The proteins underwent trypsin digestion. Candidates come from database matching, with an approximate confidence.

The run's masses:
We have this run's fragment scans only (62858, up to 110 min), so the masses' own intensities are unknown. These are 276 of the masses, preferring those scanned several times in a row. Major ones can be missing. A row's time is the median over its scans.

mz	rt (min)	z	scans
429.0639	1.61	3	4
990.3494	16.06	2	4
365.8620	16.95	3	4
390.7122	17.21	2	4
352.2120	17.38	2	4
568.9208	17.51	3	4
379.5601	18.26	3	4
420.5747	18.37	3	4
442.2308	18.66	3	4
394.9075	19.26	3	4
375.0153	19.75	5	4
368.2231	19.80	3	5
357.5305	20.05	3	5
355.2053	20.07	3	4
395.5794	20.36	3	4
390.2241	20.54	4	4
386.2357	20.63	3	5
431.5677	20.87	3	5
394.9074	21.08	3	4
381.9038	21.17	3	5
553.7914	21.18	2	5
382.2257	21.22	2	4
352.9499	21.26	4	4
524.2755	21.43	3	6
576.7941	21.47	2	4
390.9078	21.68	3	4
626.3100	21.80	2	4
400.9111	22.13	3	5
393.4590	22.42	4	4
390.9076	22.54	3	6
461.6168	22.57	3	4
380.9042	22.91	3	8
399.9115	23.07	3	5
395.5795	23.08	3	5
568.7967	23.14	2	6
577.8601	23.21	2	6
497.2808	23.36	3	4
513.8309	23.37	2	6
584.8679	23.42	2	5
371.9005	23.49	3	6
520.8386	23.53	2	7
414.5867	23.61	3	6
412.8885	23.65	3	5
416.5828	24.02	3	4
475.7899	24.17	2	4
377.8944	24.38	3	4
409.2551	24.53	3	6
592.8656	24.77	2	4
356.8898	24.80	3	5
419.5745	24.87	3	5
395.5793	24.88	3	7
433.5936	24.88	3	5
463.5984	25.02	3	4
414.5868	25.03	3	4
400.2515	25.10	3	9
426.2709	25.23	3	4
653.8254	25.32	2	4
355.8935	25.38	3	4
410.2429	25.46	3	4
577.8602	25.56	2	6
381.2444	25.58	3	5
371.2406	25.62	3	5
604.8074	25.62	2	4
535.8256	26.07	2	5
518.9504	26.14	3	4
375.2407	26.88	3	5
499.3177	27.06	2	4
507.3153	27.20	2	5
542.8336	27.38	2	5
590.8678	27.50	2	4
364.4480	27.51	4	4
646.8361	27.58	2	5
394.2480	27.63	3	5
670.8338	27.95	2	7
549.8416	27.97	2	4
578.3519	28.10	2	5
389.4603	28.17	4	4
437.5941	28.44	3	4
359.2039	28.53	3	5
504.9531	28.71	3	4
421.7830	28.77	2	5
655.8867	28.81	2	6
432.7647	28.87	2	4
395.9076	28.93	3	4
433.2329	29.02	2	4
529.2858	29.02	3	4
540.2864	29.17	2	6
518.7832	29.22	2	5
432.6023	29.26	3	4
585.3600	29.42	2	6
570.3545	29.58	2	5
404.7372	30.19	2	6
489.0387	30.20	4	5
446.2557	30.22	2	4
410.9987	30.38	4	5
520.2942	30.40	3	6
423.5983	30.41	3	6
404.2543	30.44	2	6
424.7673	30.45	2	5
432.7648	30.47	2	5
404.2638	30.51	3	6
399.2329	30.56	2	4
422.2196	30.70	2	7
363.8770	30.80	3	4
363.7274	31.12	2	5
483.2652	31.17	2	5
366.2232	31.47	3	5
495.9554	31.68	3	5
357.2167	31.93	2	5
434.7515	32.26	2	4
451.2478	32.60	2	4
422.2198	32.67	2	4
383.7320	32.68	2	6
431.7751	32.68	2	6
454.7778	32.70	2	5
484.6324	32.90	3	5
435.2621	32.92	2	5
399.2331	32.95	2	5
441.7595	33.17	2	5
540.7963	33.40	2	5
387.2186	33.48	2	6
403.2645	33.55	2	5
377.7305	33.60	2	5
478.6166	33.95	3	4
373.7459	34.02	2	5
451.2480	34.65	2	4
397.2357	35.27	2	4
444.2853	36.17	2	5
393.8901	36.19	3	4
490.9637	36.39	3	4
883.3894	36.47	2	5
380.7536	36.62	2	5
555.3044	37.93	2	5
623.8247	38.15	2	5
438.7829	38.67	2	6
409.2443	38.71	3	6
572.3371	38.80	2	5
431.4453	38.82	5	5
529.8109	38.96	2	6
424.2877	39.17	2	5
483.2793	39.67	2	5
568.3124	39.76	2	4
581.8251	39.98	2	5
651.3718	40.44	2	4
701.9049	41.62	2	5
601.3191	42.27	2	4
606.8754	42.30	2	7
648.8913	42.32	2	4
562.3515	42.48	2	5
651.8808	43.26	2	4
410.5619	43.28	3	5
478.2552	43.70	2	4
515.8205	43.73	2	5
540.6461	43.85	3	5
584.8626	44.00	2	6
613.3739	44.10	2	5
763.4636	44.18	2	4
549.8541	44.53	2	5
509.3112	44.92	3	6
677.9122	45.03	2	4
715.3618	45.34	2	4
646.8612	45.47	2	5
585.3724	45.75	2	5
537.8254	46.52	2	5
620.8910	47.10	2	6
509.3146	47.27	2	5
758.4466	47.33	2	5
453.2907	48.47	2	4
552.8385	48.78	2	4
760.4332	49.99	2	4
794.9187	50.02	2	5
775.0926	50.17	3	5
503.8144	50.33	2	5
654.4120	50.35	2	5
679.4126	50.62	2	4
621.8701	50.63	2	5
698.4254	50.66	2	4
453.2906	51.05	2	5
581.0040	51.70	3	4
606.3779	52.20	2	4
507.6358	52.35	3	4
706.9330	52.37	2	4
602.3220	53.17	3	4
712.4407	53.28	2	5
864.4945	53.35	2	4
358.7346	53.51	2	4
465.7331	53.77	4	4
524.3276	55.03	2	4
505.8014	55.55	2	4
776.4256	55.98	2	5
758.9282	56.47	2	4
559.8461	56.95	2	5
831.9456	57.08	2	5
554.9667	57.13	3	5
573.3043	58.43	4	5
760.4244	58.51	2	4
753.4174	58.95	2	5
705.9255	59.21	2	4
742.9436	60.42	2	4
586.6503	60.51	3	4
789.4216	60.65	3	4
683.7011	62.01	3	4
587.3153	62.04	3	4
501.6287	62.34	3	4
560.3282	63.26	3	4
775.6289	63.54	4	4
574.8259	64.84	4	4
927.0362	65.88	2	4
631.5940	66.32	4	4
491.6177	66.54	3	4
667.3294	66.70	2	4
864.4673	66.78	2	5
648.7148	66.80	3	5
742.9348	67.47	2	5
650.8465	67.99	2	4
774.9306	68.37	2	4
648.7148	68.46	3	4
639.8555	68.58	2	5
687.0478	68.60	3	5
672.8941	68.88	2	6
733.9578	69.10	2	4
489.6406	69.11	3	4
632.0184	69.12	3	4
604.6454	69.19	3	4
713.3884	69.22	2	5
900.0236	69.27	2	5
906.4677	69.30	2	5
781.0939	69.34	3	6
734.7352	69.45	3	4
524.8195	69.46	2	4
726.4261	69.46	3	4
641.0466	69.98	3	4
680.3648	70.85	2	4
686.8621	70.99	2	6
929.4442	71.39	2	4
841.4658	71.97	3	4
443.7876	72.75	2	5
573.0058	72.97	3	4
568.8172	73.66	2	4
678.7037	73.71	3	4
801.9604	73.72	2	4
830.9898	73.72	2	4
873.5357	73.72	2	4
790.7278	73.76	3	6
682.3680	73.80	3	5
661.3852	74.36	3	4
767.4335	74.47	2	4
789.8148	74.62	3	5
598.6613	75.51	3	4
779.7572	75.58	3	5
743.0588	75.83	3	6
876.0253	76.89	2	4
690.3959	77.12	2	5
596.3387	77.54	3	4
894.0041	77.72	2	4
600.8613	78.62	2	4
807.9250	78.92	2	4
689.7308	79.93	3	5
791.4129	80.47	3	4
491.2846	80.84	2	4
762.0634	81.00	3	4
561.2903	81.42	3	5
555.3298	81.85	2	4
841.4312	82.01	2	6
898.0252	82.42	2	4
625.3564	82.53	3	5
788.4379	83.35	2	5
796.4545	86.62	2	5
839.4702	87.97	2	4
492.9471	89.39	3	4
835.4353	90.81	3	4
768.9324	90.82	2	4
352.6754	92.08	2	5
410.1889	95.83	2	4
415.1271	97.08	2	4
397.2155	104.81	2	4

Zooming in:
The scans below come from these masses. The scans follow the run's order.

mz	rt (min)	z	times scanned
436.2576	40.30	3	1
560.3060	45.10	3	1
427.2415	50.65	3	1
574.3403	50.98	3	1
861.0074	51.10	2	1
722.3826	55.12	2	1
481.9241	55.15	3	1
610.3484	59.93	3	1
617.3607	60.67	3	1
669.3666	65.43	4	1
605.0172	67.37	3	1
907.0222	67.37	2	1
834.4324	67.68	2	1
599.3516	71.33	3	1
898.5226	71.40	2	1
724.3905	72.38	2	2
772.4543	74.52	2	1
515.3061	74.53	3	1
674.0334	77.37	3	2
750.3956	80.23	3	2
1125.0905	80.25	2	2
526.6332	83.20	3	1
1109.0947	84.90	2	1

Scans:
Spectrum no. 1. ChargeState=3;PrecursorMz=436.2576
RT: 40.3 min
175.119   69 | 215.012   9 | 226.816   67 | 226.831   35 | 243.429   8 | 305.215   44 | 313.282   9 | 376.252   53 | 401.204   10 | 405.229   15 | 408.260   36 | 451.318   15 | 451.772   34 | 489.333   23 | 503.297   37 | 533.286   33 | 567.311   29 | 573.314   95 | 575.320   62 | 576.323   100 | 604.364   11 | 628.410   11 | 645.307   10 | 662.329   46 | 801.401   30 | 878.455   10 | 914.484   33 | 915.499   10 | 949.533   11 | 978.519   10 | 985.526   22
Candidate peptides:
#1 [TMTpro]-ALREQMVR: strong
Fragment assignments:
175.119   69 <y1> | 215.012   9 <?> | 226.816   67 <?> | 226.831   35 <?> | 243.429   8 <?> | 305.215   44 <cleaved tag> | 313.282   9 <?> | 376.252   53 <b1> | 401.204   10 <y6-17^2+> | 405.229   15 <y3> | 408.260   36 <?> | 451.318   15 <?> | 451.772   34 <b5^2+> | 489.333   23 <b2> | 503.297   37 <?> | 533.286   33 <y4> | 567.311   29 <?> | 573.314   95 <?> | 575.320   62 <?> | 576.323   100 <?> | 604.364   11 <?> | 628.410   11 <b3-17> | 645.307   10 <y5-17> | 662.329   46 <y5> | 801.401   30 <y6-17> | 878.455   10 <?> | 914.484   33 <y7-17> | 915.499   10 <?> | 949.533   11 <?> | 978.519   10 <?> | 985.526   22 <?>

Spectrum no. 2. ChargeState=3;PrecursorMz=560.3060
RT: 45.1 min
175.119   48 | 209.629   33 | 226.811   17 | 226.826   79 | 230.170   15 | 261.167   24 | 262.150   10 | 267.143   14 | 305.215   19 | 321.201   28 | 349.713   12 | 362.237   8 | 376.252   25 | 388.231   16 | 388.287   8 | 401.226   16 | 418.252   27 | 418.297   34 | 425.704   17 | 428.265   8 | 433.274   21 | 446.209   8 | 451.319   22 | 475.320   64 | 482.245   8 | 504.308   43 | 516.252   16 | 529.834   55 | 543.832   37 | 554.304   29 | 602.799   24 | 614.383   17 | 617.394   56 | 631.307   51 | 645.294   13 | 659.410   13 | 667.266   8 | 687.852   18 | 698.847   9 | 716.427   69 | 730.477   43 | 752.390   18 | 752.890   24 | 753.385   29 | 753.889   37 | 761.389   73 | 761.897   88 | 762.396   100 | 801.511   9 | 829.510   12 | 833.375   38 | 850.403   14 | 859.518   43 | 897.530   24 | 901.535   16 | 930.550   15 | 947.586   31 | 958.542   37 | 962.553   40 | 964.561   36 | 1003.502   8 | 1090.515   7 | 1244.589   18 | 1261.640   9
Candidate peptides:
#1 [TMTpro]-LGPSGLSTEDSRR: very strong
Fragment assignments:
175.119   48 <y1> | 209.629   33 <y3^2+> | 226.811   17 <?> | 226.826   79 <?> | 230.170   15 <?> | 261.167   24 <?> | 262.150   10 <?> | 267.143   14 <y4^2+> | 305.215   19 <cleaved tag> | 321.201   28 <?> | 349.713   12 <?> | 362.237   8 <?> | 376.252   25 <?> | 388.231   16 <?> | 388.287   8 <?> | 401.226   16 <y3-17> | 418.252   27 <y3> | 418.297   34 <b1> | 425.704   17 <y7^2+> | 428.265   8 <?> | 433.274   21 <?> | 446.209   8 <?> | 451.319   22 <?> | 475.320   64 <b2> | 482.245   8 <y8^2+> | 504.308   43 <?> | 516.252   16 <y4-17> | 529.834   55 <?> | 543.832   37 <?> | 554.304   29 <parent-18^3+> | 602.799   24 <y11^2+> | 614.383   17 <?> | 617.394   56 <?> | 631.307   51 <y12^2+> | 645.294   13 <y5-17> | 659.410   13 <b4> | 667.266   8 <?> | 687.852   18 <?> | 698.847   9 <?> | 716.427   69 <b5> | 730.477   43 <?> | 752.390   18 <?> | 752.890   24 <?> | 753.385   29 <?> | 753.889   37 <?> | 761.389   73 <?> | 761.897   88 <?> | 762.396   100 <?> | 801.511   9 <a6> | 829.510   12 <b6> | 833.375   38 <y7-17> | 850.403   14 <y7> | 859.518   43 <?> | 897.530   24 <?> | 901.535   16 <?> | 930.550   15 <?> | 947.586   31 <?> | 958.542   37 <?> | 962.553   40 <?> | 964.561   36 <?> | 1003.502   8 <?> | 1090.515   7 <y10-17> | 1244.589   18 <y12-17> | 1261.640   9 <?>

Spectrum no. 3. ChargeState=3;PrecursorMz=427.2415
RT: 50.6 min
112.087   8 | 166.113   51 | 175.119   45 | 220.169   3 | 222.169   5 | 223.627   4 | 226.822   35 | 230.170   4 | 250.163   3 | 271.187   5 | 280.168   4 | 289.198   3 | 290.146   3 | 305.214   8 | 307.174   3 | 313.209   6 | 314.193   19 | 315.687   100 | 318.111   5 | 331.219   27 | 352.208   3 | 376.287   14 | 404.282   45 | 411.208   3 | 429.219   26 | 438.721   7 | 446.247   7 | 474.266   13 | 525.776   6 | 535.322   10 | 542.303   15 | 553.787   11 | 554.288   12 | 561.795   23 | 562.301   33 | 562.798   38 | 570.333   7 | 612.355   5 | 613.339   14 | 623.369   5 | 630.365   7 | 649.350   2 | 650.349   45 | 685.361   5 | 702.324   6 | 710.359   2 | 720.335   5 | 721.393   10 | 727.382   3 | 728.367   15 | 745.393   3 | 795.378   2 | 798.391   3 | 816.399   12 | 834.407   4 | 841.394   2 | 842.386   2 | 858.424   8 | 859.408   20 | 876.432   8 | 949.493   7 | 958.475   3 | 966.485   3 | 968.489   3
Candidate peptides:
#1 [TMTpro]-VMDAIDRR: very strong
Fragment assignments:
112.087   8 <Imm-R-17> | 166.113   51 <y2^2+> | 175.119   45 <y1> | 220.169   3 <?> | 222.169   5 <?> | 223.627   4 <y3^2+> | 226.822   35 <?> | 230.170   4 <?> | 250.163   3 <?> | 271.187   5 <?> | 280.168   4 <y4^2+> | 289.198   3 <?> | 290.146   3 <?> | 305.214   8 <cleaved tag> | 307.174   3 <y5-17^2+> | 313.209   6 <y2-18> | 314.193   19 <y2-17> | 315.687   100 <y5^2+> | 318.111   5 <int(MDA)> | 331.219   27 <y2> | 352.208   3 <?> | 376.287   14 <a1> | 404.282   45 <b1> | 411.208   3 <?> | 429.219   26 <y3-17> | 438.721   7 <y7^2+> | 446.247   7 <y3> | 474.266   13 <?> | 525.776   6 <?> | 535.322   10 <b2> | 542.303   15 <y4-17> | 553.787   11 <?> | 554.288   12 <?> | 561.795   23 <?> | 562.301   33 <?> | 562.798   38 <?> | 570.333   7 <?> | 612.355   5 <y5-18> | 613.339   14 <y5-17> | 623.369   5 <?> | 630.365   7 <y5> | 649.350   2 <?> | 650.349   45 <b3> | 685.361   5 <?> | 702.324   6 <?> | 710.359   2 <?> | 720.335   5 <?> | 721.393   10 <?> | 727.382   3 <y6-18> | 728.367   15 <y6-17> | 745.393   3 <y6> | 795.378   2 <?> | 798.391   3 <?> | 816.399   12 <?> | 834.407   4 <?> | 841.394   2 <?> | 842.386   2 <?> | 858.424   8 <y7-18> | 859.408   20 <y7-17> | 876.432   8 <y7> | 949.493   7 <b6> | 958.475   3 <?> | 966.485   3 <?> | 968.489   3 <?>

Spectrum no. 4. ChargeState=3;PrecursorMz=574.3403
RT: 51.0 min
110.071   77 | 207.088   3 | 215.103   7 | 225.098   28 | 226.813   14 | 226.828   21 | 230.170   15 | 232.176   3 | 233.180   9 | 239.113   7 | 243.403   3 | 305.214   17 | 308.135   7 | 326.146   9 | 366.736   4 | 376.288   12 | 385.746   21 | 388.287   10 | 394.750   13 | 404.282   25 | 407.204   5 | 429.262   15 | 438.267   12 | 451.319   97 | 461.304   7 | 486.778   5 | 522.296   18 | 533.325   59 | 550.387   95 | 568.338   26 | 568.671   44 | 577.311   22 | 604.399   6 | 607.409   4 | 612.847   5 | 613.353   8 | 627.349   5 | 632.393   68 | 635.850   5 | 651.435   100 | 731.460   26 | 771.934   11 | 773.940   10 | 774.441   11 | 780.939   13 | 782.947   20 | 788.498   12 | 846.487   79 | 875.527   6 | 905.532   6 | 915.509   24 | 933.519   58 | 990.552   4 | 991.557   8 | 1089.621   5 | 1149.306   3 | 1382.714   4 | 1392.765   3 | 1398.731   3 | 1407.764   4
Candidate peptides:
#1 [TMTpro]-VEVVDSHTVK[TMTpro]: very strong
Fragment assignments:
110.071   77 <Imm-H> | 207.088   3 <int(SH-18)> | 215.103   7 <int(VD)> | 225.098   28 <int(SH)> | 226.813   14 <?> | 226.828   21 <?> | 230.170   15 <?> | 232.176   3 <?> | 233.180   9 <?> | 239.113   7 <int(HT)> | 243.403   3 <?> | 305.214   17 <cleaved tag> | 308.135   7 <int(SHT-18)> | 326.146   9 <int(SHT)> | 366.736   4 <?> | 376.288   12 <a1> | 385.746   21 <y4-18^2+> | 388.287   10 <?> | 394.750   13 <y4^2+> | 404.282   25 <b1> | 407.204   5 <?> | 429.262   15 <y5-18^2+> | 438.267   12 <y5^2+> | 451.319   97 <y1> | 461.304   7 <?> | 486.778   5 <y6-18^2+> | 522.296   18 <?> | 533.325   59 <b2> | 550.387   95 <y2> | 568.338   26 <parent-18^3+> | 568.671   44 <parent-18^3+ isotope> | 577.311   22 <b8-18^2+> | 604.399   6 <a3> | 607.409   4 <?> | 612.847   5 <?> | 613.353   8 <?> | 627.349   5 <?> | 632.393   68 <b3> | 635.850   5 <b9^2+> | 651.435   100 <y3> | 731.460   26 <b4> | 771.934   11 <?> | 773.940   10 <?> | 774.441   11 <?> | 780.939   13 <?> | 782.947   20 <?> | 788.498   12 <y4> | 846.487   79 <b5> | 875.527   6 <y5> | 905.532   6 <?> | 915.509   24 <b6-18> | 933.519   58 <b6> | 990.552   4 <y6> | 991.557   8 <?> | 1089.621   5 <y7> | 1149.306   3 <?> | 1382.714   4 <?> | 1392.765   3 <?> | 1398.731   3 <?> | 1407.764   4 <?>

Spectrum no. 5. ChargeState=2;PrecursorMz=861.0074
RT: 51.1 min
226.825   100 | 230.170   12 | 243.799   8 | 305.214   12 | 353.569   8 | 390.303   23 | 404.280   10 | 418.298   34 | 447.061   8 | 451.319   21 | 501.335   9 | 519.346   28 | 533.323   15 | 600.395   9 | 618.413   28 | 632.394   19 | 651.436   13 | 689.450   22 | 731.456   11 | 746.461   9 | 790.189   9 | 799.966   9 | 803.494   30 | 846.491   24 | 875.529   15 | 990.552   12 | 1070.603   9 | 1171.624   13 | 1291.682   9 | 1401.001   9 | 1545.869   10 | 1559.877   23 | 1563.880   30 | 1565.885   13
Same neutral mass as scan 4, at another charge and at about the same time. Recurring here: that scan's b2, b3, b4, b5, y1, y3, y5 and y6.
Candidate peptides:
#1 [TMTpro]-VEVVDSHTVK[TMTpro]: very strong
Fragment assignments:
226.825   100 <?> | 230.170   12 <?> | 243.799   8 <?> | 305.214   12 <cleaved tag> | 353.569   8 <?> | 390.303   23 <?> | 404.280   10 <b1> | 418.298   34 <?> | 447.061   8 <?> | 451.319   21 <y1> | 501.335   9 <?> | 519.346   28 <?> | 533.323   15 <b2> | 600.395   9 <?> | 618.413   28 <?> | 632.394   19 <b3> | 651.436   13 <y3> | 689.450   22 <?> | 731.456   11 <b4> | 746.461   9 <?> | 790.189   9 <?> | 799.966   9 <?> | 803.494   30 <?> | 846.491   24 <b5> | 875.529   15 <y5> | 990.552   12 <y6> | 1070.603   9 <?> | 1171.624   13 <b8> | 1291.682   9 <?> | 1401.001   9 <?> | 1545.869   10 <?> | 1559.877   23 <?> | 1563.880   30 <?> | 1565.885   13 <?>

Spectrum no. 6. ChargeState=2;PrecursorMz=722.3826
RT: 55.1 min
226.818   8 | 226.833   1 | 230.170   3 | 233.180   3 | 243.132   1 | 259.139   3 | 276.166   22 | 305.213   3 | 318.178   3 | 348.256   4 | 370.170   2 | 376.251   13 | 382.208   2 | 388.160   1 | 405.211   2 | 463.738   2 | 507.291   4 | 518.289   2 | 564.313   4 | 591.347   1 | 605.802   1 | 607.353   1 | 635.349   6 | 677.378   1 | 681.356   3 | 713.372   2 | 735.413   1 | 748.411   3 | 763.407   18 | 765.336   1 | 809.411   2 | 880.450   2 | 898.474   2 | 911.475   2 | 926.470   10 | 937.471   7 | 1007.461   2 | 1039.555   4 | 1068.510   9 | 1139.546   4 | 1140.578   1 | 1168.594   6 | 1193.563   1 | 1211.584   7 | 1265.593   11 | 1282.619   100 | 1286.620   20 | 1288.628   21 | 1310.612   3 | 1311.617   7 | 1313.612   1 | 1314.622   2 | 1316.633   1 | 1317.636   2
Candidate peptides:
#1 [TMTpro]-AMGAQYLETR: very strong
Fragment assignments:
226.818   8 <?> | 226.833   1 <?> | 230.170   3 <?> | 233.180   3 <?> | 243.132   1 <?> | 259.139   3 <y2-17> | 276.166   22 <y2> | 305.213   3 <cleaved tag> | 318.178   3 <?> | 348.256   4 <a1> | 370.170   2 <?> | 376.251   13 <b1> | 382.208   2 <?> | 388.160   1 <?> | 405.211   2 <y3> | 463.738   2 <?> | 507.291   4 <b2> | 518.289   2 <y4> | 564.313   4 <b3> | 591.347   1 <?> | 605.802   1 <?> | 607.353   1 <a4> | 635.349   6 <b4> | 677.378   1 <?> | 681.356   3 <y5> | 713.372   2 <parent-18^2+> | 735.413   1 <a5> | 748.411   3 <?> | 763.407   18 <b5> | 765.336   1 <?> | 809.411   2 <y6> | 880.450   2 <y7> | 898.474   2 <a6> | 911.475   2 <?> | 926.470   10 <b6> | 937.471   7 <y8> | 1007.461   2 <?> | 1039.555   4 <b7> | 1068.510   9 <y9> | 1139.546   4 <?> | 1140.578   1 <?> | 1168.594   6 <b8> | 1193.563   1 <?> | 1211.584   7 <?> | 1265.593   11 <?> | 1282.619   100 <?> | 1286.620   20 <?> | 1288.628   21 <?> | 1310.612   3 <?> | 1311.617   7 <?> | 1313.612   1 <?> | 1314.622   2 <?> | 1316.633   1 <?> | 1317.636   2 <?>

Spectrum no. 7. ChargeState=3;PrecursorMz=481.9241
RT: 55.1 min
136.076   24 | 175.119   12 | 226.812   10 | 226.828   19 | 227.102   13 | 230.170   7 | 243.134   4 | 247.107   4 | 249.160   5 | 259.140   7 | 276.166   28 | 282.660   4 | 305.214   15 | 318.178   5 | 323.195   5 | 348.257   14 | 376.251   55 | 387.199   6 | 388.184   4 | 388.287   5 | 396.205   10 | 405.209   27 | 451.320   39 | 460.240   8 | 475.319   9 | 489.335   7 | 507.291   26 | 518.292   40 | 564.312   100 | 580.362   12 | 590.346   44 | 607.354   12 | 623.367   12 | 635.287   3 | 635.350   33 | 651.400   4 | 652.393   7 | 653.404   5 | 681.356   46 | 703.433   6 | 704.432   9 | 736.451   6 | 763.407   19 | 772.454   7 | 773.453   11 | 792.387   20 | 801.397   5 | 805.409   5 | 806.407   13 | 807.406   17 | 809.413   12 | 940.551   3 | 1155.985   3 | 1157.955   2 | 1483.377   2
The same neutral mass as scan 6, at another charge and at about the same time. The peaks in common include scan 6's b3, b4, b5, y2, y3, y4, y5 and y6.
Candidate peptides:
#1 [TMTpro]-AMGAQYLETR: very strong
Fragment assignments:
136.076   24 <Imm-Y> | 175.119   12 <y1> | 226.812   10 <?> | 226.828   19 <?> | 227.102   13 <?> | 230.170   7 <?> | 243.134   4 <int(LE)> | 247.107   4 <?> | 249.160   5 <?> | 259.140   7 <y2-17> | 276.166   28 <y2> | 282.660   4 <?> | 305.214   15 <cleaved tag> | 318.178   5 <?> | 323.195   5 <?> | 348.257   14 <a1> | 376.251   55 <b1> | 387.199   6 <y3-18> | 388.184   4 <y3-17> | 388.287   5 <?> | 396.205   10 <y6-18^2+> | 405.209   27 <y3> | 451.320   39 <?> | 460.240   8 <?> | 475.319   9 <?> | 489.335   7 <?> | 507.291   26 <b2> | 518.292   40 <y4> | 564.312   100 <b3> | 580.362   12 <?> | 590.346   44 <?> | 607.354   12 <a4> | 623.367   12 <?> | 635.287   3 <?> | 635.350   33 <b4> | 651.400   4 <?> | 652.393   7 <?> | 653.404   5 <?> | 681.356   46 <y5> | 703.433   6 <?> | 704.432   9 <?> | 736.451   6 <?> | 763.407   19 <b5> | 772.454   7 <?> | 773.453   11 <?> | 792.387   20 <y6-17> | 801.397   5 <?> | 805.409   5 <?> | 806.407   13 <?> | 807.406   17 <?> | 809.413   12 <y6> | 940.551   3 <?> | 1155.985   3 <?> | 1157.955   2 <?> | 1483.377   2 <?>

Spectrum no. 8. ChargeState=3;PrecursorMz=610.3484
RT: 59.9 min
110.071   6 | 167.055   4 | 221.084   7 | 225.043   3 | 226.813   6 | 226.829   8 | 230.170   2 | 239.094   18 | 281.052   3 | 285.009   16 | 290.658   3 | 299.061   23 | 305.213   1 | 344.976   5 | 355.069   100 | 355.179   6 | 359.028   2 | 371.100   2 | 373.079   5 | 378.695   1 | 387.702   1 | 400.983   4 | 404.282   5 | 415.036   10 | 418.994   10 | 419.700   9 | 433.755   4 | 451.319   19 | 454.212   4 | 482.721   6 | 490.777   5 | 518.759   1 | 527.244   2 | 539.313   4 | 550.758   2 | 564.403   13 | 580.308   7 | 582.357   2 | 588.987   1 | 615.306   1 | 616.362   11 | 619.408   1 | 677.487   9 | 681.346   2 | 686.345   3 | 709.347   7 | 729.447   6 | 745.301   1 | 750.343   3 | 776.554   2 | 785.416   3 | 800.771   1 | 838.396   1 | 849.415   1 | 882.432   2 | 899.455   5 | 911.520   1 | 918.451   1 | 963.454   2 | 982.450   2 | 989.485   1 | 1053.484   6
Candidate peptides:
#1 [TMTpro]-GAM[Oxidation]EESGAVLIK[TMTpro]: very strong
Fragment assignments:
110.071   6 <?> | 167.055   4 <?> | 221.084   7 <?> | 225.043   3 <?> | 226.813   6 <?> | 226.829   8 <?> | 230.170   2 <?> | 239.094   18 <?> | 281.052   3 <?> | 285.009   16 <?> | 290.658   3 <?> | 299.061   23 <?> | 305.213   1 <cleaved tag> | 344.976   5 <?> | 355.069   100 <?> | 355.179   6 <?> | 359.028   2 <?> | 371.100   2 <?> | 373.079   5 <?> | 378.695   1 <?> | 387.702   1 <?> | 400.983   4 <?> | 404.282   5 <?> | 415.036   10 <?> | 418.994   10 <?> | 419.700   9 <?> | 433.755   4 <?> | 451.319   19 <y1> | 454.212   4 <?> | 482.721   6 <?> | 490.777   5 <?> | 518.759   1 <?> | 527.244   2 <?> | 539.313   4 <?> | 550.758   2 <?> | 564.403   13 <y2> | 580.308   7 <b3> | 582.357   2 <?> | 588.987   1 <?> | 615.306   1 <?> | 616.362   11 <y9-18^2+> | 619.408   1 <?> | 677.487   9 <y3> | 681.346   2 <?> | 686.345   3 <?> | 709.347   7 <b4> | 729.447   6 <?> | 745.301   1 <?> | 750.343   3 <?> | 776.554   2 <y4> | 785.416   3 <?> | 800.771   1 <?> | 838.396   1 <b5> | 849.415   1 <?> | 882.432   2 <?> | 899.455   5 <?> | 911.520   1 <?> | 918.451   1 <b7-64> | 963.454   2 <?> | 982.450   2 <b7> | 989.485   1 <b8-64> | 1053.484   6 <b8>
Another precursor seems to contribute: [TMTpro]-VPDIHNVALM[Oxidation]EDR, charge 3, m/z 610.32; its peaks: b4 = 729.45, y6 = 750.34, y7 = 849.42, y8 = 963.45

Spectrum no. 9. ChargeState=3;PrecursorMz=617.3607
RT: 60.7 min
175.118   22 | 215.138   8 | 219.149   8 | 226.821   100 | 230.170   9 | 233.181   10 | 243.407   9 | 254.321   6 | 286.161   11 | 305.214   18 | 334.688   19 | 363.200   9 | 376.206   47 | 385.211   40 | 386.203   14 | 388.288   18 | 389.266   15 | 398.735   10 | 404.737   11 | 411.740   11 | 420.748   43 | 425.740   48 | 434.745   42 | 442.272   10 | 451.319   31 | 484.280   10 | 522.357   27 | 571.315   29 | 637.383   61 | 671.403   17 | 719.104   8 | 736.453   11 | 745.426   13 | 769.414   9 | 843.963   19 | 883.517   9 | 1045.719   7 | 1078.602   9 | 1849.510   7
Candidate peptides:
#1 [TMTpro]-HEPTVVFVN[Deamidated]AK[TMTpro]: very strong
Fragment assignments:
175.118   22 <?> | 215.138   8 <?> | 219.149   8 <?> | 226.821   100 <?> | 230.170   9 <?> | 233.181   10 <?> | 243.407   9 <?> | 254.321   6 <?> | 286.161   11 <b2^2+> | 305.214   18 <cleaved tag> | 334.688   19 <b3^2+> | 363.200   9 <?> | 376.206   47 <b4-18^2+> | 385.211   40 <b4^2+> | 386.203   14 <?> | 388.288   18 <?> | 389.266   15 <?> | 398.735   10 <?> | 404.737   11 <?> | 411.740   11 <?> | 420.748   43 <?> | 425.740   48 <b5-18^2+> | 434.745   42 <b5^2+> | 442.272   10 <b1> | 451.319   31 <y1> | 484.280   10 <b6^2+> | 522.357   27 <y2> | 571.315   29 <b2> | 637.383   61 <y3> | 671.403   17 <?> | 719.104   8 <?> | 736.453   11 <y4> | 745.426   13 <?> | 769.414   9 <b4> | 843.963   19 <?> | 883.517   9 <y5> | 1045.719   7 <?> | 1078.602   9 <?> | 1849.510   7 <?>

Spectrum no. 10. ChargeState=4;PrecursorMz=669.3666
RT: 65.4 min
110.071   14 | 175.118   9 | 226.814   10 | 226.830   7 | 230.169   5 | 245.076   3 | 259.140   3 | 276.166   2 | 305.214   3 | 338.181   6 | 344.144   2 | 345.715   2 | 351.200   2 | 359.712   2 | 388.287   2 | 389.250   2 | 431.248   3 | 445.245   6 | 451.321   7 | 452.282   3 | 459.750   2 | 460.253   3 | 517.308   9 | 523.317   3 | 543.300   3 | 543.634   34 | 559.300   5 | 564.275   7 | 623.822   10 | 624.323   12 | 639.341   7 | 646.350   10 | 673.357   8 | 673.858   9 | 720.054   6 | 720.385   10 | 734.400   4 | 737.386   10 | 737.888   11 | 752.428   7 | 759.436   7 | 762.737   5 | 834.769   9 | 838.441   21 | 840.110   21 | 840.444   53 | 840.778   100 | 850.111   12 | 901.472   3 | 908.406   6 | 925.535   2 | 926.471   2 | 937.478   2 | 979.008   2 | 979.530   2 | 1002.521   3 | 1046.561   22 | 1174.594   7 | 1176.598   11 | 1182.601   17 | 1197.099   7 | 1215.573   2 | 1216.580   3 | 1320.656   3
Candidate peptides:
#1 [TMTpro]-QREAEYK[TMTpro]DWTIEQITR: very strong
Fragment assignments:
110.071   14 <?> | 175.118   9 <y1> | 226.814   10 <?> | 226.830   7 <?> | 230.169   5 <?> | 245.076   3 <?> | 259.140   3 <y2-17> | 276.166   2 <y2> | 305.214   3 <cleaved tag> | 338.181   6 <?> | 344.144   2 <?> | 345.715   2 <?> | 351.200   2 <b3-17^2+> | 359.712   2 <b3^2+> | 388.287   2 <?> | 389.250   2 <y3> | 431.248   3 <?> | 445.245   6 <?> | 451.321   7 <?> | 452.282   3 <?> | 459.750   2 <b5^2+> | 460.253   3 <?> | 517.308   9 <y4> | 523.317   3 <?> | 543.300   3 <?> | 543.634   34 <b8^3+> | 559.300   5 <?> | 564.275   7 <?> | 623.822   10 <?> | 624.323   12 <?> | 639.341   7 <b10^3+> | 646.350   10 <y5> | 673.357   8 <?> | 673.858   9 <?> | 720.054   6 <b12^3+> | 720.385   10 <b12^3+ isotope> | 734.400   4 <?> | 737.386   10 <?> | 737.888   11 <?> | 752.428   7 <?> | 759.436   7 <y6> | 762.737   5 <b13^3+> | 834.769   9 <?> | 838.441   21 <?> | 840.110   21 <?> | 840.444   53 <int(EYK[TMTpro]D)> | 840.778   100 <?> | 850.111   12 <?> | 901.472   3 <b5-17> | 908.406   6 <?> | 925.535   2 <?> | 926.471   2 <?> | 937.478   2 <?> | 979.008   2 <?> | 979.530   2 <?> | 1002.521   3 <?> | 1046.561   22 <y8> | 1174.594   7 <?> | 1176.598   11 <?> | 1182.601   17 <?> | 1197.099   7 <?> | 1215.573   2 <?> | 1216.580   3 <?> | 1320.656   3 <?>

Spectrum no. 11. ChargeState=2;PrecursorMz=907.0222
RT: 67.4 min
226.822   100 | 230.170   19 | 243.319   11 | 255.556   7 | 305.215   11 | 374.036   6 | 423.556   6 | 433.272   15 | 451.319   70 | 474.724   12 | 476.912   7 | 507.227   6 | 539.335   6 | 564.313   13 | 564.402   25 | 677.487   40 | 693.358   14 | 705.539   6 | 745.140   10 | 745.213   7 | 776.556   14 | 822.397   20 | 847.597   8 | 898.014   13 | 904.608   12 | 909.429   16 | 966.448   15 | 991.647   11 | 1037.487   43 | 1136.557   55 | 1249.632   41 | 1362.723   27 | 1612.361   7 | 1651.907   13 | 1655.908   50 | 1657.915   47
Compared with scan 8, this peptide measures about 15.99 Da lighter. Recurring here: scan 8's y1, y2, y3 and y4. Moved by the same mass: that scan's b3 to 564.31, b4 to 693.36, b5 to 822.40, b7 to 966.45, b8 to 1037.49.
Candidate peptides:
#1 [TMTpro]-GAMEESGAVLIK[TMTpro]: very strong
Fragment assignments:
226.822   100 <?> | 230.170   19 <?> | 243.319   11 <?> | 255.556   7 <?> | 305.215   11 <cleaved tag> | 374.036   6 <?> | 423.556   6 <?> | 433.272   15 <b2> | 451.319   70 <y1> | 474.724   12 <?> | 476.912   7 <?> | 507.227   6 <?> | 539.335   6 <?> | 564.313   13 <b3> | 564.402   25 <y2> | 677.487   40 <y3> | 693.358   14 <b4> | 705.539   6 <?> | 745.140   10 <?> | 745.213   7 <?> | 776.556   14 <y4> | 822.397   20 <b5> | 847.597   8 <y5> | 898.014   13 <parent-18^2+> | 904.608   12 <y6> | 909.429   16 <b6> | 966.448   15 <b7> | 991.647   11 <y7> | 1037.487   43 <b8> | 1136.557   55 <b9> | 1249.632   41 <b10> | 1362.723   27 <b11> | 1612.361   7 <?> | 1651.907   13 <?> | 1655.908   50 <?> | 1657.915   47 <?>

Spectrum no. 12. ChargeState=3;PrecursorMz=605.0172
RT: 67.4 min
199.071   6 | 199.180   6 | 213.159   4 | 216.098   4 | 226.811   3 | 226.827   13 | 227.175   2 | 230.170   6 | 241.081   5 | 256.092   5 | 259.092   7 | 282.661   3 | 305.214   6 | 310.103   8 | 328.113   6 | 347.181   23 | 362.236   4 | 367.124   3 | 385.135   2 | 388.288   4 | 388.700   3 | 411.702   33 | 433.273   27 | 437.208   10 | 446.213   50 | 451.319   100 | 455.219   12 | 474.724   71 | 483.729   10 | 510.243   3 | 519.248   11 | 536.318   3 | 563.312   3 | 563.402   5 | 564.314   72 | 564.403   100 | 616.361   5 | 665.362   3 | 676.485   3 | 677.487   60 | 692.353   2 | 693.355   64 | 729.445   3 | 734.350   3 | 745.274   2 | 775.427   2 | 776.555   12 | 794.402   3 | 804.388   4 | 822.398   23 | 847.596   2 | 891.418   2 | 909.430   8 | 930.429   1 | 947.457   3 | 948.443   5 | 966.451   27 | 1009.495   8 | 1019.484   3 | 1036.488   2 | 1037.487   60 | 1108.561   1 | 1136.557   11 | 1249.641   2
The same neutral mass as scan 11, in a different charge state and at about the same time. The peaks in common include that scan's b8, b9, b10, y1, y2, y3, y4 and y5.
Candidate peptides:
#1 [TMTpro]-GAMEESGAVLIK[TMTpro]: very strong
Fragment assignments:
199.071   6 <?> | 199.180   6 <int(LI-28)> | 213.159   4 <int(VL)> | 216.098   4 <int(SGA)> | 226.811   3 <?> | 226.827   13 <?> | 227.175   2 <int(LI)> | 230.170   6 <?> | 241.081   5 <int(EE-18)> | 256.092   5 <?> | 259.092   7 <int(EE)> | 282.661   3 <?> | 305.214   6 <cleaved tag> | 310.103   8 <?> | 328.113   6 <?> | 347.181   23 <?> | 362.236   4 <b1> | 367.124   3 <?> | 385.135   2 <?> | 388.288   4 <?> | 388.700   3 <?> | 411.702   33 <?> | 433.273   27 <b2> | 437.208   10 <?> | 446.213   50 <?> | 451.319   100 <y1> | 455.219   12 <?> | 474.724   71 <?> | 483.729   10 <?> | 510.243   3 <?> | 519.248   11 <?> | 536.318   3 <a3> | 563.312   3 <?> | 563.402   5 <?> | 564.314   72 <b3> | 564.403   100 <y2> | 616.361   5 <y9-18^2+> | 665.362   3 <a4> | 676.485   3 <?> | 677.487   60 <y3> | 692.353   2 <?> | 693.355   64 <b4> | 729.445   3 <?> | 734.350   3 <?> | 745.274   2 <?> | 775.427   2 <?> | 776.555   12 <y4> | 794.402   3 <a5> | 804.388   4 <b5-18> | 822.398   23 <b5> | 847.596   2 <y5> | 891.418   2 <b6-18> | 909.430   8 <b6> | 930.429   1 <?> | 947.457   3 <?> | 948.443   5 <b7-18> | 966.451   27 <b7> | 1009.495   8 <a8> | 1019.484   3 <b8-18> | 1036.488   2 <?> | 1037.487   60 <b8> | 1108.561   1 <a9> | 1136.557   11 <b9> | 1249.641   2 <b10>

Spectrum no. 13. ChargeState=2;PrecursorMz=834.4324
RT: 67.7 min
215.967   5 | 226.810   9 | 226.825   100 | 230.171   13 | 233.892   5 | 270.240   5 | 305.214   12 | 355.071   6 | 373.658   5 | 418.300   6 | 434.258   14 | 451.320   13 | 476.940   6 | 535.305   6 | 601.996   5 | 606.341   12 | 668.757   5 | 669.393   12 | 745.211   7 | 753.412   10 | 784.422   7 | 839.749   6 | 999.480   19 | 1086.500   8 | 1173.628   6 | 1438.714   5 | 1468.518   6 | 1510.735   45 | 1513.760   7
Candidate peptides:
#1 [TMTpro]-Q[Deamidated]TAFMDSMK[TMTpro]: very strong
Fragment assignments:
215.967   5 <?> | 226.810   9 <?> | 226.825   100 <?> | 230.171   13 <?> | 233.892   5 <?> | 270.240   5 <?> | 305.214   12 <cleaved tag> | 355.071   6 <?> | 373.658   5 <?> | 418.300   6 <?> | 434.258   14 <b1> | 451.320   13 <y1> | 476.940   6 <?> | 535.305   6 <b2> | 601.996   5 <?> | 606.341   12 <b3> | 668.757   5 <?> | 669.393   12 <y3> | 745.211   7 <?> | 753.412   10 <b4> | 784.422   7 <y4> | 839.749   6 <?> | 999.480   19 <b6> | 1086.500   8 <b7> | 1173.628   6 <?> | 1438.714   5 <?> | 1468.518   6 <?> | 1510.735   45 <?> | 1513.760   7 <?>

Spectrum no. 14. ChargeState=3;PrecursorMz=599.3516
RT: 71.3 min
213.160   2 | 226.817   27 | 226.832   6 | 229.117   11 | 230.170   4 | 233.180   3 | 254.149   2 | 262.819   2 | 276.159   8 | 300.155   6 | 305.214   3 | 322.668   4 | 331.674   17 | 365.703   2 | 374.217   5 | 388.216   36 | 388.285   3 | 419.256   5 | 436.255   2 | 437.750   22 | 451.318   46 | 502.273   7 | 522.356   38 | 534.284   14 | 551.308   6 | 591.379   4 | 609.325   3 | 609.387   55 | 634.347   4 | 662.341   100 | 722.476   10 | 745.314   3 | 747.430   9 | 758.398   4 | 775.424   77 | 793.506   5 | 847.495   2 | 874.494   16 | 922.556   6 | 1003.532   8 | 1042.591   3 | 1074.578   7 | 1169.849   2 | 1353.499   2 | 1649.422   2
Candidate peptides:
#1 [TMTpro]-NDQIVEALSAK[TMTpro]: very strong
Fragment assignments:
213.160   2 <int(IV)> | 226.817   27 <?> | 226.832   6 <?> | 229.117   11 <int(VE)> | 230.170   4 <?> | 233.180   3 <?> | 254.149   2 <?> | 262.819   2 <?> | 276.159   8 <?> | 300.155   6 <int(VEA)> | 305.214   3 <cleaved tag> | 322.668   4 <?> | 331.674   17 <?> | 365.703   2 <?> | 374.217   5 <?> | 388.216   36 <?> | 388.285   3 <?> | 419.256   5 <b1> | 436.255   2 <?> | 437.750   22 <?> | 451.318   46 <y1> | 502.273   7 <?> | 522.356   38 <y2> | 534.284   14 <b2> | 551.308   6 <?> | 591.379   4 <y3-18> | 609.325   3 <?> | 609.387   55 <y3> | 634.347   4 <a3> | 662.341   100 <b3> | 722.476   10 <y4> | 745.314   3 <?> | 747.430   9 <a4> | 758.398   4 <b4-17> | 775.424   77 <b4> | 793.506   5 <y5> | 847.495   2 <?> | 874.494   16 <b5> | 922.556   6 <y6> | 1003.532   8 <b6> | 1042.591   3 <?> | 1074.578   7 <b7> | 1169.849   2 <?> | 1353.499   2 <?> | 1649.422   2 <?>

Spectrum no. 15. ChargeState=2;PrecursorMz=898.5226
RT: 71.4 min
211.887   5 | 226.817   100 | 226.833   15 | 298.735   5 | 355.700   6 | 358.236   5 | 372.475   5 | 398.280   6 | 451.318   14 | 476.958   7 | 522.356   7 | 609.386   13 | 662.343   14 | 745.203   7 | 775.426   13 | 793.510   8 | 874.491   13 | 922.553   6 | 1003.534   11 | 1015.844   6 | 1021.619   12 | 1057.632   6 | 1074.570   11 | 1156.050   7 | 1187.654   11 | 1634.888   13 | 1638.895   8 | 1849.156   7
Same neutral mass as scan 14, at another charge and at about the same time. Shared peaks include scan 14's b5, b6, b7, y1, y2, y3, y5 and y6.
Candidate peptides:
#1 [TMTpro]-NDQIVEALSAK[TMTpro]: very strong
Fragment assignments:
211.887   5 <?> | 226.817   100 <?> | 226.833   15 <?> | 298.735   5 <?> | 355.700   6 <?> | 358.236   5 <?> | 372.475   5 <?> | 398.280   6 <?> | 451.318   14 <y1> | 476.958   7 <?> | 522.356   7 <y2> | 609.386   13 <y3> | 662.343   14 <b3> | 745.203   7 <?> | 775.426   13 <b4> | 793.510   8 <y5> | 874.491   13 <b5> | 922.553   6 <y6> | 1003.534   11 <b6> | 1015.844   6 <?> | 1021.619   12 <y7> | 1057.632   6 <?> | 1074.570   11 <b7> | 1156.050   7 <?> | 1187.654   11 <b8> | 1634.888   13 <?> | 1638.895   8 <?> | 1849.156   7 <?>

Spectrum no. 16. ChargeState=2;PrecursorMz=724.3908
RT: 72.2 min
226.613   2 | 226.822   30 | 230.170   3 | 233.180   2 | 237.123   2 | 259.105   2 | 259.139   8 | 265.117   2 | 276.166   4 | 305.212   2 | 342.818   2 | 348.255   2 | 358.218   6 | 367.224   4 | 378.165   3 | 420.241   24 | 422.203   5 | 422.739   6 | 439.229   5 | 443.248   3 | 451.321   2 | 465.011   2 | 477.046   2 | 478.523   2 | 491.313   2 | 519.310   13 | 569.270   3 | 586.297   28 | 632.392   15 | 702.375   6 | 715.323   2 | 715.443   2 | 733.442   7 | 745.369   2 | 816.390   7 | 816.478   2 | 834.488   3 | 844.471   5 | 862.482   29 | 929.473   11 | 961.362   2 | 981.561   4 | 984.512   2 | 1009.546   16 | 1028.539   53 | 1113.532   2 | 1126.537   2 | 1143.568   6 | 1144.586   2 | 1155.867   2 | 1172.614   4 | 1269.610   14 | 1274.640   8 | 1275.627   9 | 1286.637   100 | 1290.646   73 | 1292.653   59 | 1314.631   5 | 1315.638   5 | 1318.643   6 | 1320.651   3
Candidate peptides:
#1 [TMTpro]-DVITEFYTR: very strong
Fragment assignments:
226.613   2 <?> | 226.822   30 <?> | 230.170   3 <?> | 233.180   2 <?> | 237.123   2 <?> | 259.105   2 <?> | 259.139   8 <y2-17> | 265.117   2 <?> | 276.166   4 <y2> | 305.212   2 <cleaved tag> | 342.818   2 <?> | 348.255   2 <?> | 358.218   6 <?> | 367.224   4 <?> | 378.165   3 <int(TEF)> | 420.241   24 <b1> | 422.203   5 <y3-17> | 422.739   6 <?> | 439.229   5 <y3> | 443.248   3 <int(VITE)> | 451.321   2 <?> | 465.011   2 <?> | 477.046   2 <?> | 478.523   2 <?> | 491.313   2 <a2> | 519.310   13 <b2> | 569.270   3 <y4-17> | 586.297   28 <y4> | 632.392   15 <b3> | 702.375   6 <?> | 715.323   2 <?> | 715.443   2 <?> | 733.442   7 <b4> | 745.369   2 <?> | 816.390   7 <y6> | 816.478   2 <?> | 834.488   3 <a5> | 844.471   5 <b5-18> | 862.482   29 <b5> | 929.473   11 <y7> | 961.362   2 <?> | 981.561   4 <a6> | 984.512   2 <?> | 1009.546   16 <b6> | 1028.539   53 <y8> | 1113.532   2 <?> | 1126.537   2 <?> | 1143.568   6 <?> | 1144.586   2 <?> | 1155.867   2 <?> | 1172.614   4 <b7> | 1269.610   14 <?> | 1274.640   8 <?> | 1275.627   9 <?> | 1286.637   100 <?> | 1290.646   73 <?> | 1292.653   59 <?> | 1314.631   5 <?> | 1315.638   5 <?> | 1318.643   6 <?> | 1320.651   3 <?>

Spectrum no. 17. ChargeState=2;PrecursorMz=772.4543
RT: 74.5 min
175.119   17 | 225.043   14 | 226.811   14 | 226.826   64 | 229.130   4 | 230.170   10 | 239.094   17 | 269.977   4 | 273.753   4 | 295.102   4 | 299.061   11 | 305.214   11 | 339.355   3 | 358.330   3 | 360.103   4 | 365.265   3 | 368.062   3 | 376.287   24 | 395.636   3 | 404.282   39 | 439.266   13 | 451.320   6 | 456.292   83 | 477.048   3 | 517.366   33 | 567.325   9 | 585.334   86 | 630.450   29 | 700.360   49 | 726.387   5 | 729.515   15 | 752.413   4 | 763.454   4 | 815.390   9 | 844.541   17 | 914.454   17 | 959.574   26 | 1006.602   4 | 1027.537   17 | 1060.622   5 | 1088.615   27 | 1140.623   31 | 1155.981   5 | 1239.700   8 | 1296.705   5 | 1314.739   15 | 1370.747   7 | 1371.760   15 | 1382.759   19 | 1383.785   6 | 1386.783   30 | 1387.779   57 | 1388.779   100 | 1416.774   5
Candidate peptides:
#1 [TMTpro]-VLIVDDEPLAR: very strong
Fragment assignments:
175.119   17 <y1> | 225.043   14 <?> | 226.811   14 <?> | 226.826   64 <?> | 229.130   4 <y2-17> | 230.170   10 <?> | 239.094   17 <?> | 269.977   4 <?> | 273.753   4 <?> | 295.102   4 <?> | 299.061   11 <?> | 305.214   11 <cleaved tag> | 339.355   3 <?> | 358.330   3 <?> | 360.103   4 <int(DDE)> | 365.265   3 <?> | 368.062   3 <?> | 376.287   24 <a1> | 395.636   3 <?> | 404.282   39 <b1> | 439.266   13 <y4-17> | 451.320   6 <?> | 456.292   83 <y4> | 477.048   3 <?> | 517.366   33 <b2> | 567.325   9 <y5-18> | 585.334   86 <y5> | 630.450   29 <b3> | 700.360   49 <y6> | 726.387   5 <?> | 729.515   15 <b4> | 752.413   4 <?> | 763.454   4 <parent-18^2+> | 815.390   9 <y7> | 844.541   17 <b5> | 914.454   17 <y8> | 959.574   26 <b6> | 1006.602   4 <?> | 1027.537   17 <y9> | 1060.622   5 <a7> | 1088.615   27 <b7> | 1140.623   31 <y10> | 1155.981   5 <?> | 1239.700   8 <?> | 1296.705   5 <?> | 1314.739   15 <?> | 1370.747   7 <?> | 1371.760   15 <?> | 1382.759   19 <?> | 1383.785   6 <?> | 1386.783   30 <?> | 1387.779   57 <?> | 1388.779   100 <?> | 1416.774   5 <?>

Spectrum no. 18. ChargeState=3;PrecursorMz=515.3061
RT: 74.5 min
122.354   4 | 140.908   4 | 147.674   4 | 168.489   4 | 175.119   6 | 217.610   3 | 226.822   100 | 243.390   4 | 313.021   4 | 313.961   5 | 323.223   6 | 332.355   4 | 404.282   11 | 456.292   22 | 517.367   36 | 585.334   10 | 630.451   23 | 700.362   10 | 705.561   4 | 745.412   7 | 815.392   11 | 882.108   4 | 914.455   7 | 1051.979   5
Same neutral mass as scan 17, in a different charge state and at about the same time. Shared peaks include that scan's b2, b3, y1, y4, y5, y6, y7 and y8.
Candidate peptides:
#1 [TMTpro]-VLIVDDEPLAR: very strong
Fragment assignments:
122.354   4 <?> | 140.908   4 <?> | 147.674   4 <?> | 168.489   4 <?> | 175.119   6 <y1> | 217.610   3 <?> | 226.822   100 <?> | 243.390   4 <?> | 313.021   4 <?> | 313.961   5 <?> | 323.223   6 <?> | 332.355   4 <?> | 404.282   11 <b1> | 456.292   22 <y4> | 517.367   36 <b2> | 585.334   10 <y5> | 630.451   23 <b3> | 700.362   10 <y6> | 705.561   4 <?> | 745.412   7 <?> | 815.392   11 <y7> | 882.108   4 <?> | 914.455   7 <y8> | 1051.979   5 <?>

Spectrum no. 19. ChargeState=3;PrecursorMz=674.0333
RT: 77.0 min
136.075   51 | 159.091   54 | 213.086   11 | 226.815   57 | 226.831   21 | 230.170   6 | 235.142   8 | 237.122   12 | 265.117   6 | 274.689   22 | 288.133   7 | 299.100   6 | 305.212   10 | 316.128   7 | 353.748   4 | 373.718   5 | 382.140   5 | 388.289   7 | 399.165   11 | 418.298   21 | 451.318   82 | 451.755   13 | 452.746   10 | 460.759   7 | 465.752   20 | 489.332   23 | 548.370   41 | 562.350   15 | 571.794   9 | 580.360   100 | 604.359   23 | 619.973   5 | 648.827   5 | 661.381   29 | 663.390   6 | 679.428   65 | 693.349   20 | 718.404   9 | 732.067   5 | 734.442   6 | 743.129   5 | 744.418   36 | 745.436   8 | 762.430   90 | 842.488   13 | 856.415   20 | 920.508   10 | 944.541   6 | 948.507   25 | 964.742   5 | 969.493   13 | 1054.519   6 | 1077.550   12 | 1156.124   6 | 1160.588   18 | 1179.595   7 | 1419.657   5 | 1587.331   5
Candidate peptides:
#1 [TMTpro]-LAN[Deamidated]GTWETYVEK[TMTpro]: very strong
Fragment assignments:
136.075   51 <Imm-Y> | 159.091   54 <Imm-W> | 213.086   11 <?> | 226.815   57 <?> | 226.831   21 <?> | 230.170   6 <?> | 235.142   8 <?> | 237.122   12 <int(TY-28)> | 265.117   6 <int(TY)> | 274.689   22 <?> | 288.133   7 <int(TW)> | 299.100   6 <?> | 305.212   10 <cleaved tag> | 316.128   7 <int(WE)> | 353.748   4 <?> | 373.718   5 <?> | 382.140   5 <?> | 388.289   7 <?> | 399.165   11 <?> | 418.298   21 <b1> | 451.318   82 <y1> | 451.755   13 <?> | 452.746   10 <?> | 460.759   7 <?> | 465.752   20 <?> | 489.332   23 <b2> | 548.370   41 <?> | 562.350   15 <y2-18> | 571.794   9 <?> | 580.360   100 <y2> | 604.359   23 <b3> | 619.973   5 <?> | 648.827   5 <?> | 661.381   29 <b4> | 663.390   6 <?> | 679.428   65 <y3> | 693.349   20 <?> | 718.404   9 <?> | 732.067   5 <?> | 734.442   6 <?> | 743.129   5 <?> | 744.418   36 <b5-18> | 745.436   8 <?> | 762.430   90 <b5> | 842.488   13 <y4> | 856.415   20 <?> | 920.508   10 <a6> | 944.541   6 <?> | 948.507   25 <b6> | 964.742   5 <?> | 969.493   13 <?> | 1054.519   6 <?> | 1077.550   12 <b7> | 1156.124   6 <?> | 1160.588   18 <b8-18> | 1179.595   7 <?> | 1419.657   5 <?> | 1587.331   5 <?>

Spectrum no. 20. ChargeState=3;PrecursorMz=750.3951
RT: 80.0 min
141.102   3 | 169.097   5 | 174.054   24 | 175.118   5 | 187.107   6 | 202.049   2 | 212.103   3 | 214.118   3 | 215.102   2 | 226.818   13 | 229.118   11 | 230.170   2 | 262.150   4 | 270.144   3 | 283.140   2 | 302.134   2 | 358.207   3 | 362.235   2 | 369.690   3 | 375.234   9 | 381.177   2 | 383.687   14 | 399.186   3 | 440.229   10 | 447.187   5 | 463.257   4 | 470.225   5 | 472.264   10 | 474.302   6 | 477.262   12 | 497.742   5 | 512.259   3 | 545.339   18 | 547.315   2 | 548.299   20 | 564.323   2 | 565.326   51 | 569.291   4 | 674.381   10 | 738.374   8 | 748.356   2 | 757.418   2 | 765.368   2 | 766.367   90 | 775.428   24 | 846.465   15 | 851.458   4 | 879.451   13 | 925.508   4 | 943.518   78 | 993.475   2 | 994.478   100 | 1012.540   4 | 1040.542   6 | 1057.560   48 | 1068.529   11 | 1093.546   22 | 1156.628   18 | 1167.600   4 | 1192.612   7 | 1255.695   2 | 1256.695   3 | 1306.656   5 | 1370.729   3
Candidate peptides:
#1 [TMTpro]-GDAW[Dioxidation]IDVVNPATEAVISR: strong
Fragment assignments:
141.102   3 <int(PA-28)> | 169.097   5 <int(PA)> | 174.054   24 <?> | 175.118   5 <y1> | 187.107   6 <int(DV-28)> | 202.049   2 <?> | 212.103   3 <int(NP)> | 214.118   3 <int(VN)> | 215.102   2 <int(DV)> | 226.818   13 <?> | 229.118   11 <int(ID)> | 230.170   2 <?> | 262.150   4 <y2> | 270.144   3 <int(PAT)> | 283.140   2 <int(NPA)> | 302.134   2 <int(ATE)> | 358.207   3 <y3-17> | 362.235   2 <b1> | 369.690   3 <?> | 375.234   9 <y3> | 381.177   2 <?> | 383.687   14 <?> | 399.186   3 <int(PATE)> | 440.229   10 <?> | 447.187   5 <int(W[Dioxidation]ID)> | 463.257   4 <y9-18^2+> | 470.225   5 <int(PATEA)> | 472.264   10 <y9^2+> | 474.302   6 <y4> | 477.262   12 <b2> | 497.742   5 <?> | 512.259   3 <?> | 545.339   18 <y5> | 547.315   2 <?> | 548.299   20 <b3> | 564.323   2 <?> | 565.326   51 <?> | 569.291   4 <int(PATEAV)> | 674.381   10 <y6> | 738.374   8 <a4> | 748.356   2 <b4-18> | 757.418   2 <y7-18> | 765.368   2 <?> | 766.367   90 <b4> | 775.428   24 <y7> | 846.465   15 <y8> | 851.458   4 <a5> | 879.451   13 <b5> | 925.508   4 <y9-18> | 943.518   78 <y9> | 993.475   2 <?> | 994.478   100 <b6> | 1012.540   4 <?> | 1040.542   6 <y10-17> | 1057.560   48 <y10> | 1068.529   11 <?> | 1093.546   22 <b7> | 1156.628   18 <y11> | 1167.600   4 <?> | 1192.612   7 <b8> | 1255.695   2 <y12> | 1256.695   3 <y12 isotope> | 1306.656   5 <b9> | 1370.729   3 <y13>

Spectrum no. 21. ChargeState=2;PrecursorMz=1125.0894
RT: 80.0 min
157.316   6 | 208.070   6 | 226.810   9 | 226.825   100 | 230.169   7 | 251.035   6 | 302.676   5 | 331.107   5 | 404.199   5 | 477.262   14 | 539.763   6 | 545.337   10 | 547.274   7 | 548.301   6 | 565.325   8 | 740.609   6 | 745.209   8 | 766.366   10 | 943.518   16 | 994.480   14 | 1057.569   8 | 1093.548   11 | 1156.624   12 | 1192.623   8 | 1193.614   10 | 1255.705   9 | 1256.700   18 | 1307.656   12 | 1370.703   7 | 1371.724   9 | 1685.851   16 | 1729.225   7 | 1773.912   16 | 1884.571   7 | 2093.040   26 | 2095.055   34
The same neutral mass as scan 20, at another charge and at about the same time. The peaks in common include scan 20's b7, b8, y5, y9, y10, y11, y12 and y13.
Candidate peptides:
#1 [TMTpro]-GDAW[Dioxidation]IDVVNPATEAVISR: strong
Fragment assignments:
157.316   6 <?> | 208.070   6 <?> | 226.810   9 <?> | 226.825   100 <?> | 230.169   7 <?> | 251.035   6 <?> | 302.676   5 <?> | 331.107   5 <?> | 404.199   5 <?> | 477.262   14 <b2> | 539.763   6 <?> | 545.337   10 <y5> | 547.274   7 <?> | 548.301   6 <b3> | 565.325   8 <?> | 740.609   6 <?> | 745.209   8 <?> | 766.366   10 <b4> | 943.518   16 <y9> | 994.480   14 <b6> | 1057.569   8 <y10> | 1093.548   11 <b7> | 1156.624   12 <y11> | 1192.623   8 <b8> | 1193.614   10 <?> | 1255.705   9 <y12> | 1256.700   18 <?> | 1307.656   12 <?> | 1370.703   7 <y13> | 1371.724   9 <?> | 1685.851   16 <?> | 1729.225   7 <?> | 1773.912   16 <?> | 1884.571   7 <?> | 2093.040   26 <?> | 2095.055   34 <?>

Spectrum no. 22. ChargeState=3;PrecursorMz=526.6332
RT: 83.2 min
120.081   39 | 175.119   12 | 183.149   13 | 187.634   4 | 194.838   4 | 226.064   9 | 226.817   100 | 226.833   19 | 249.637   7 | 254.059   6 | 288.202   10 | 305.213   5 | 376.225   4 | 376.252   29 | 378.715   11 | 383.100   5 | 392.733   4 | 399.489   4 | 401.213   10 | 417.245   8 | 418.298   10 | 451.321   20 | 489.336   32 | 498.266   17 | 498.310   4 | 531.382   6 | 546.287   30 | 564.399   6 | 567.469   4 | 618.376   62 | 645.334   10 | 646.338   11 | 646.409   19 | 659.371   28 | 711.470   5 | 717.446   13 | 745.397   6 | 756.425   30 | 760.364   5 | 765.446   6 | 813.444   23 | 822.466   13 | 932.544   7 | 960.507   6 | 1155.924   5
Candidate peptides:
#1 [TMTpro]-ALEFGPIEELR: very strong
Fragment assignments:
120.081   39 <Imm-F> | 175.119   12 <y1> | 183.149   13 <?> | 187.634   4 <?> | 194.838   4 <?> | 226.064   9 <?> | 226.817   100 <?> | 226.833   19 <?> | 249.637   7 <?> | 254.059   6 <?> | 288.202   10 <y2> | 305.213   5 <cleaved tag> | 376.225   4 <?> | 376.252   29 <b1> | 378.715   11 <y6^2+> | 383.100   5 <?> | 392.733   4 <?> | 399.489   4 <?> | 401.213   10 <?> | 417.245   8 <y3> | 418.298   10 <?> | 451.321   20 <?> | 489.336   32 <b2> | 498.266   17 <?> | 498.310   4 <?> | 531.382   6 <?> | 546.287   30 <y4> | 564.399   6 <?> | 567.469   4 <?> | 618.376   62 <b3> | 645.334   10 <?> | 646.338   11 <?> | 646.409   19 <?> | 659.371   28 <y5> | 711.470   5 <?> | 717.446   13 <?> | 745.397   6 <?> | 756.425   30 <y6> | 760.364   5 <?> | 765.446   6 <b4> | 813.444   23 <y7> | 822.466   13 <b5> | 932.544   7 <?> | 960.507   6 <y8> | 1155.924   5 <?>

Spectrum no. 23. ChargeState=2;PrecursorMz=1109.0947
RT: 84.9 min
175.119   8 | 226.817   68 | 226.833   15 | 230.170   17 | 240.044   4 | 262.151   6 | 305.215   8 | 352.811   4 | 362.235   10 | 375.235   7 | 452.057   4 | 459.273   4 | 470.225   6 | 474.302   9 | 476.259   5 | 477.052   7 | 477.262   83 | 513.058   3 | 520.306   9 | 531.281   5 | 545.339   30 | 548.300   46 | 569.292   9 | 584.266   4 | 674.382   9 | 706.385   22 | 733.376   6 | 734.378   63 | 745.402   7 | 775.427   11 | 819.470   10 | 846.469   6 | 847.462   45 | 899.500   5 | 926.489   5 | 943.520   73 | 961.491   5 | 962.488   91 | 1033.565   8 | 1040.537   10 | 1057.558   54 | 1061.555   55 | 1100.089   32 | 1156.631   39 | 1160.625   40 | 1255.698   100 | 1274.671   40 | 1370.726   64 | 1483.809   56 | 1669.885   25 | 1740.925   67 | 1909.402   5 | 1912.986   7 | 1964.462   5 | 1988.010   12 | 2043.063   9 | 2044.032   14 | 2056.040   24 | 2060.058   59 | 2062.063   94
Against scan 20, this peptide measures about 31.99 Da lighter. The peaks in common include that scan's y6, y7, y8, y9, y10, y11, y12 and y13. Moved by the same mass: scan 20's b4 to 734.38, b5 to 847.46, b6 to 962.49, b7 to 1061.56, b8 to 1160.63.
Candidate peptides:
#1 [TMTpro]-GDAWIDVVNPATEAVISR: very strong
Fragment assignments:
175.119   8 <y1> | 226.817   68 <?> | 226.833   15 <?> | 230.170   17 <?> | 240.044   4 <?> | 262.151   6 <y2> | 305.215   8 <cleaved tag> | 352.811   4 <?> | 362.235   10 <b1> | 375.235   7 <y3> | 452.057   4 <?> | 459.273   4 <?> | 470.225   6 <int(PATEA)> | 474.302   9 <y4> | 476.259   5 <?> | 477.052   7 <?> | 477.262   83 <b2> | 513.058   3 <?> | 520.306   9 <a3> | 531.281   5 <?> | 545.339   30 <y5> | 548.300   46 <b3> | 569.292   9 <int(PATEAV)> | 584.266   4 <?> | 674.382   9 <y6> | 706.385   22 <a4> | 733.376   6 <?> | 734.378   63 <b4> | 745.402   7 <?> | 775.427   11 <y7> | 819.470   10 <a5> | 846.469   6 <y8> | 847.462   45 <b5> | 899.500   5 <?> | 926.489   5 <y9-17> | 943.520   73 <y9> | 961.491   5 <?> | 962.488   91 <b6> | 1033.565   8 <a7> | 1040.537   10 <y10-17> | 1057.558   54 <y10> | 1061.555   55 <b7> | 1100.089   32 <parent-18^2+> | 1156.631   39 <y11> | 1160.625   40 <b8> | 1255.698   100 <y12> | 1274.671   40 <b9> | 1370.726   64 <y13> | 1483.809   56 <y14> | 1669.885   25 <y15> | 1740.925   67 <y16> | 1909.402   5 <?> | 1912.986   7 <?> | 1964.462   5 <?> | 1988.010   12 <?> | 2043.063   9 <b17> | 2044.032   14 <?> | 2056.040   24 <?> | 2060.058   59 <?> | 2062.063   94 <?>

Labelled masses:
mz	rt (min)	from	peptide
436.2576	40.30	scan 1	[TMTpro]-ALREQMVR
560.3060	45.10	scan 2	[TMTpro]-LGPSGLSTEDSRR
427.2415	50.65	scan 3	[TMTpro]-VMDAIDRR
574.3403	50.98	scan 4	[TMTpro]-VEVVDSHTVK[TMTpro]
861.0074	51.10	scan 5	[TMTpro]-VEVVDSHTVK[TMTpro]
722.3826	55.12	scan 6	[TMTpro]-AMGAQYLETR
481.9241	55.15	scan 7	[TMTpro]-AMGAQYLETR
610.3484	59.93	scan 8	[TMTpro]-GAM[Oxidation]EESGAVLIK[TMTpro]
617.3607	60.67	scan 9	[TMTpro]-HEPTVVFVN[Deamidated]AK[TMTpro]
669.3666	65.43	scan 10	[TMTpro]-QREAEYK[TMTpro]DWTIEQITR
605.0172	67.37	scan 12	[TMTpro]-GAMEESGAVLIK[TMTpro]
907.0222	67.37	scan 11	[TMTpro]-GAMEESGAVLIK[TMTpro]
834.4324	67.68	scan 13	[TMTpro]-Q[Deamidated]TAFMDSMK[TMTpro]
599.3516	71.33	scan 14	[TMTpro]-NDQIVEALSAK[TMTpro]
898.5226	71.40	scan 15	[TMTpro]-NDQIVEALSAK[TMTpro]
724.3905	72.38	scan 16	[TMTpro]-DVITEFYTR
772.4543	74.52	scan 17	[TMTpro]-VLIVDDEPLAR
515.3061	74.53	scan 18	[TMTpro]-VLIVDDEPLAR
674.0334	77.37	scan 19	[TMTpro]-LAN[Deamidated]GTWETYVEK[TMTpro]
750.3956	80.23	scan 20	[TMTpro]-GDAW[Dioxidation]IDVVNPATEAVISR
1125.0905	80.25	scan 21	[TMTpro]-GDAW[Dioxidation]IDVVNPATEAVISR
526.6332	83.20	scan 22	[TMTpro]-ALEFGPIEELR
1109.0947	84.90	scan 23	[TMTpro]-GDAWIDVVNPATEAVISR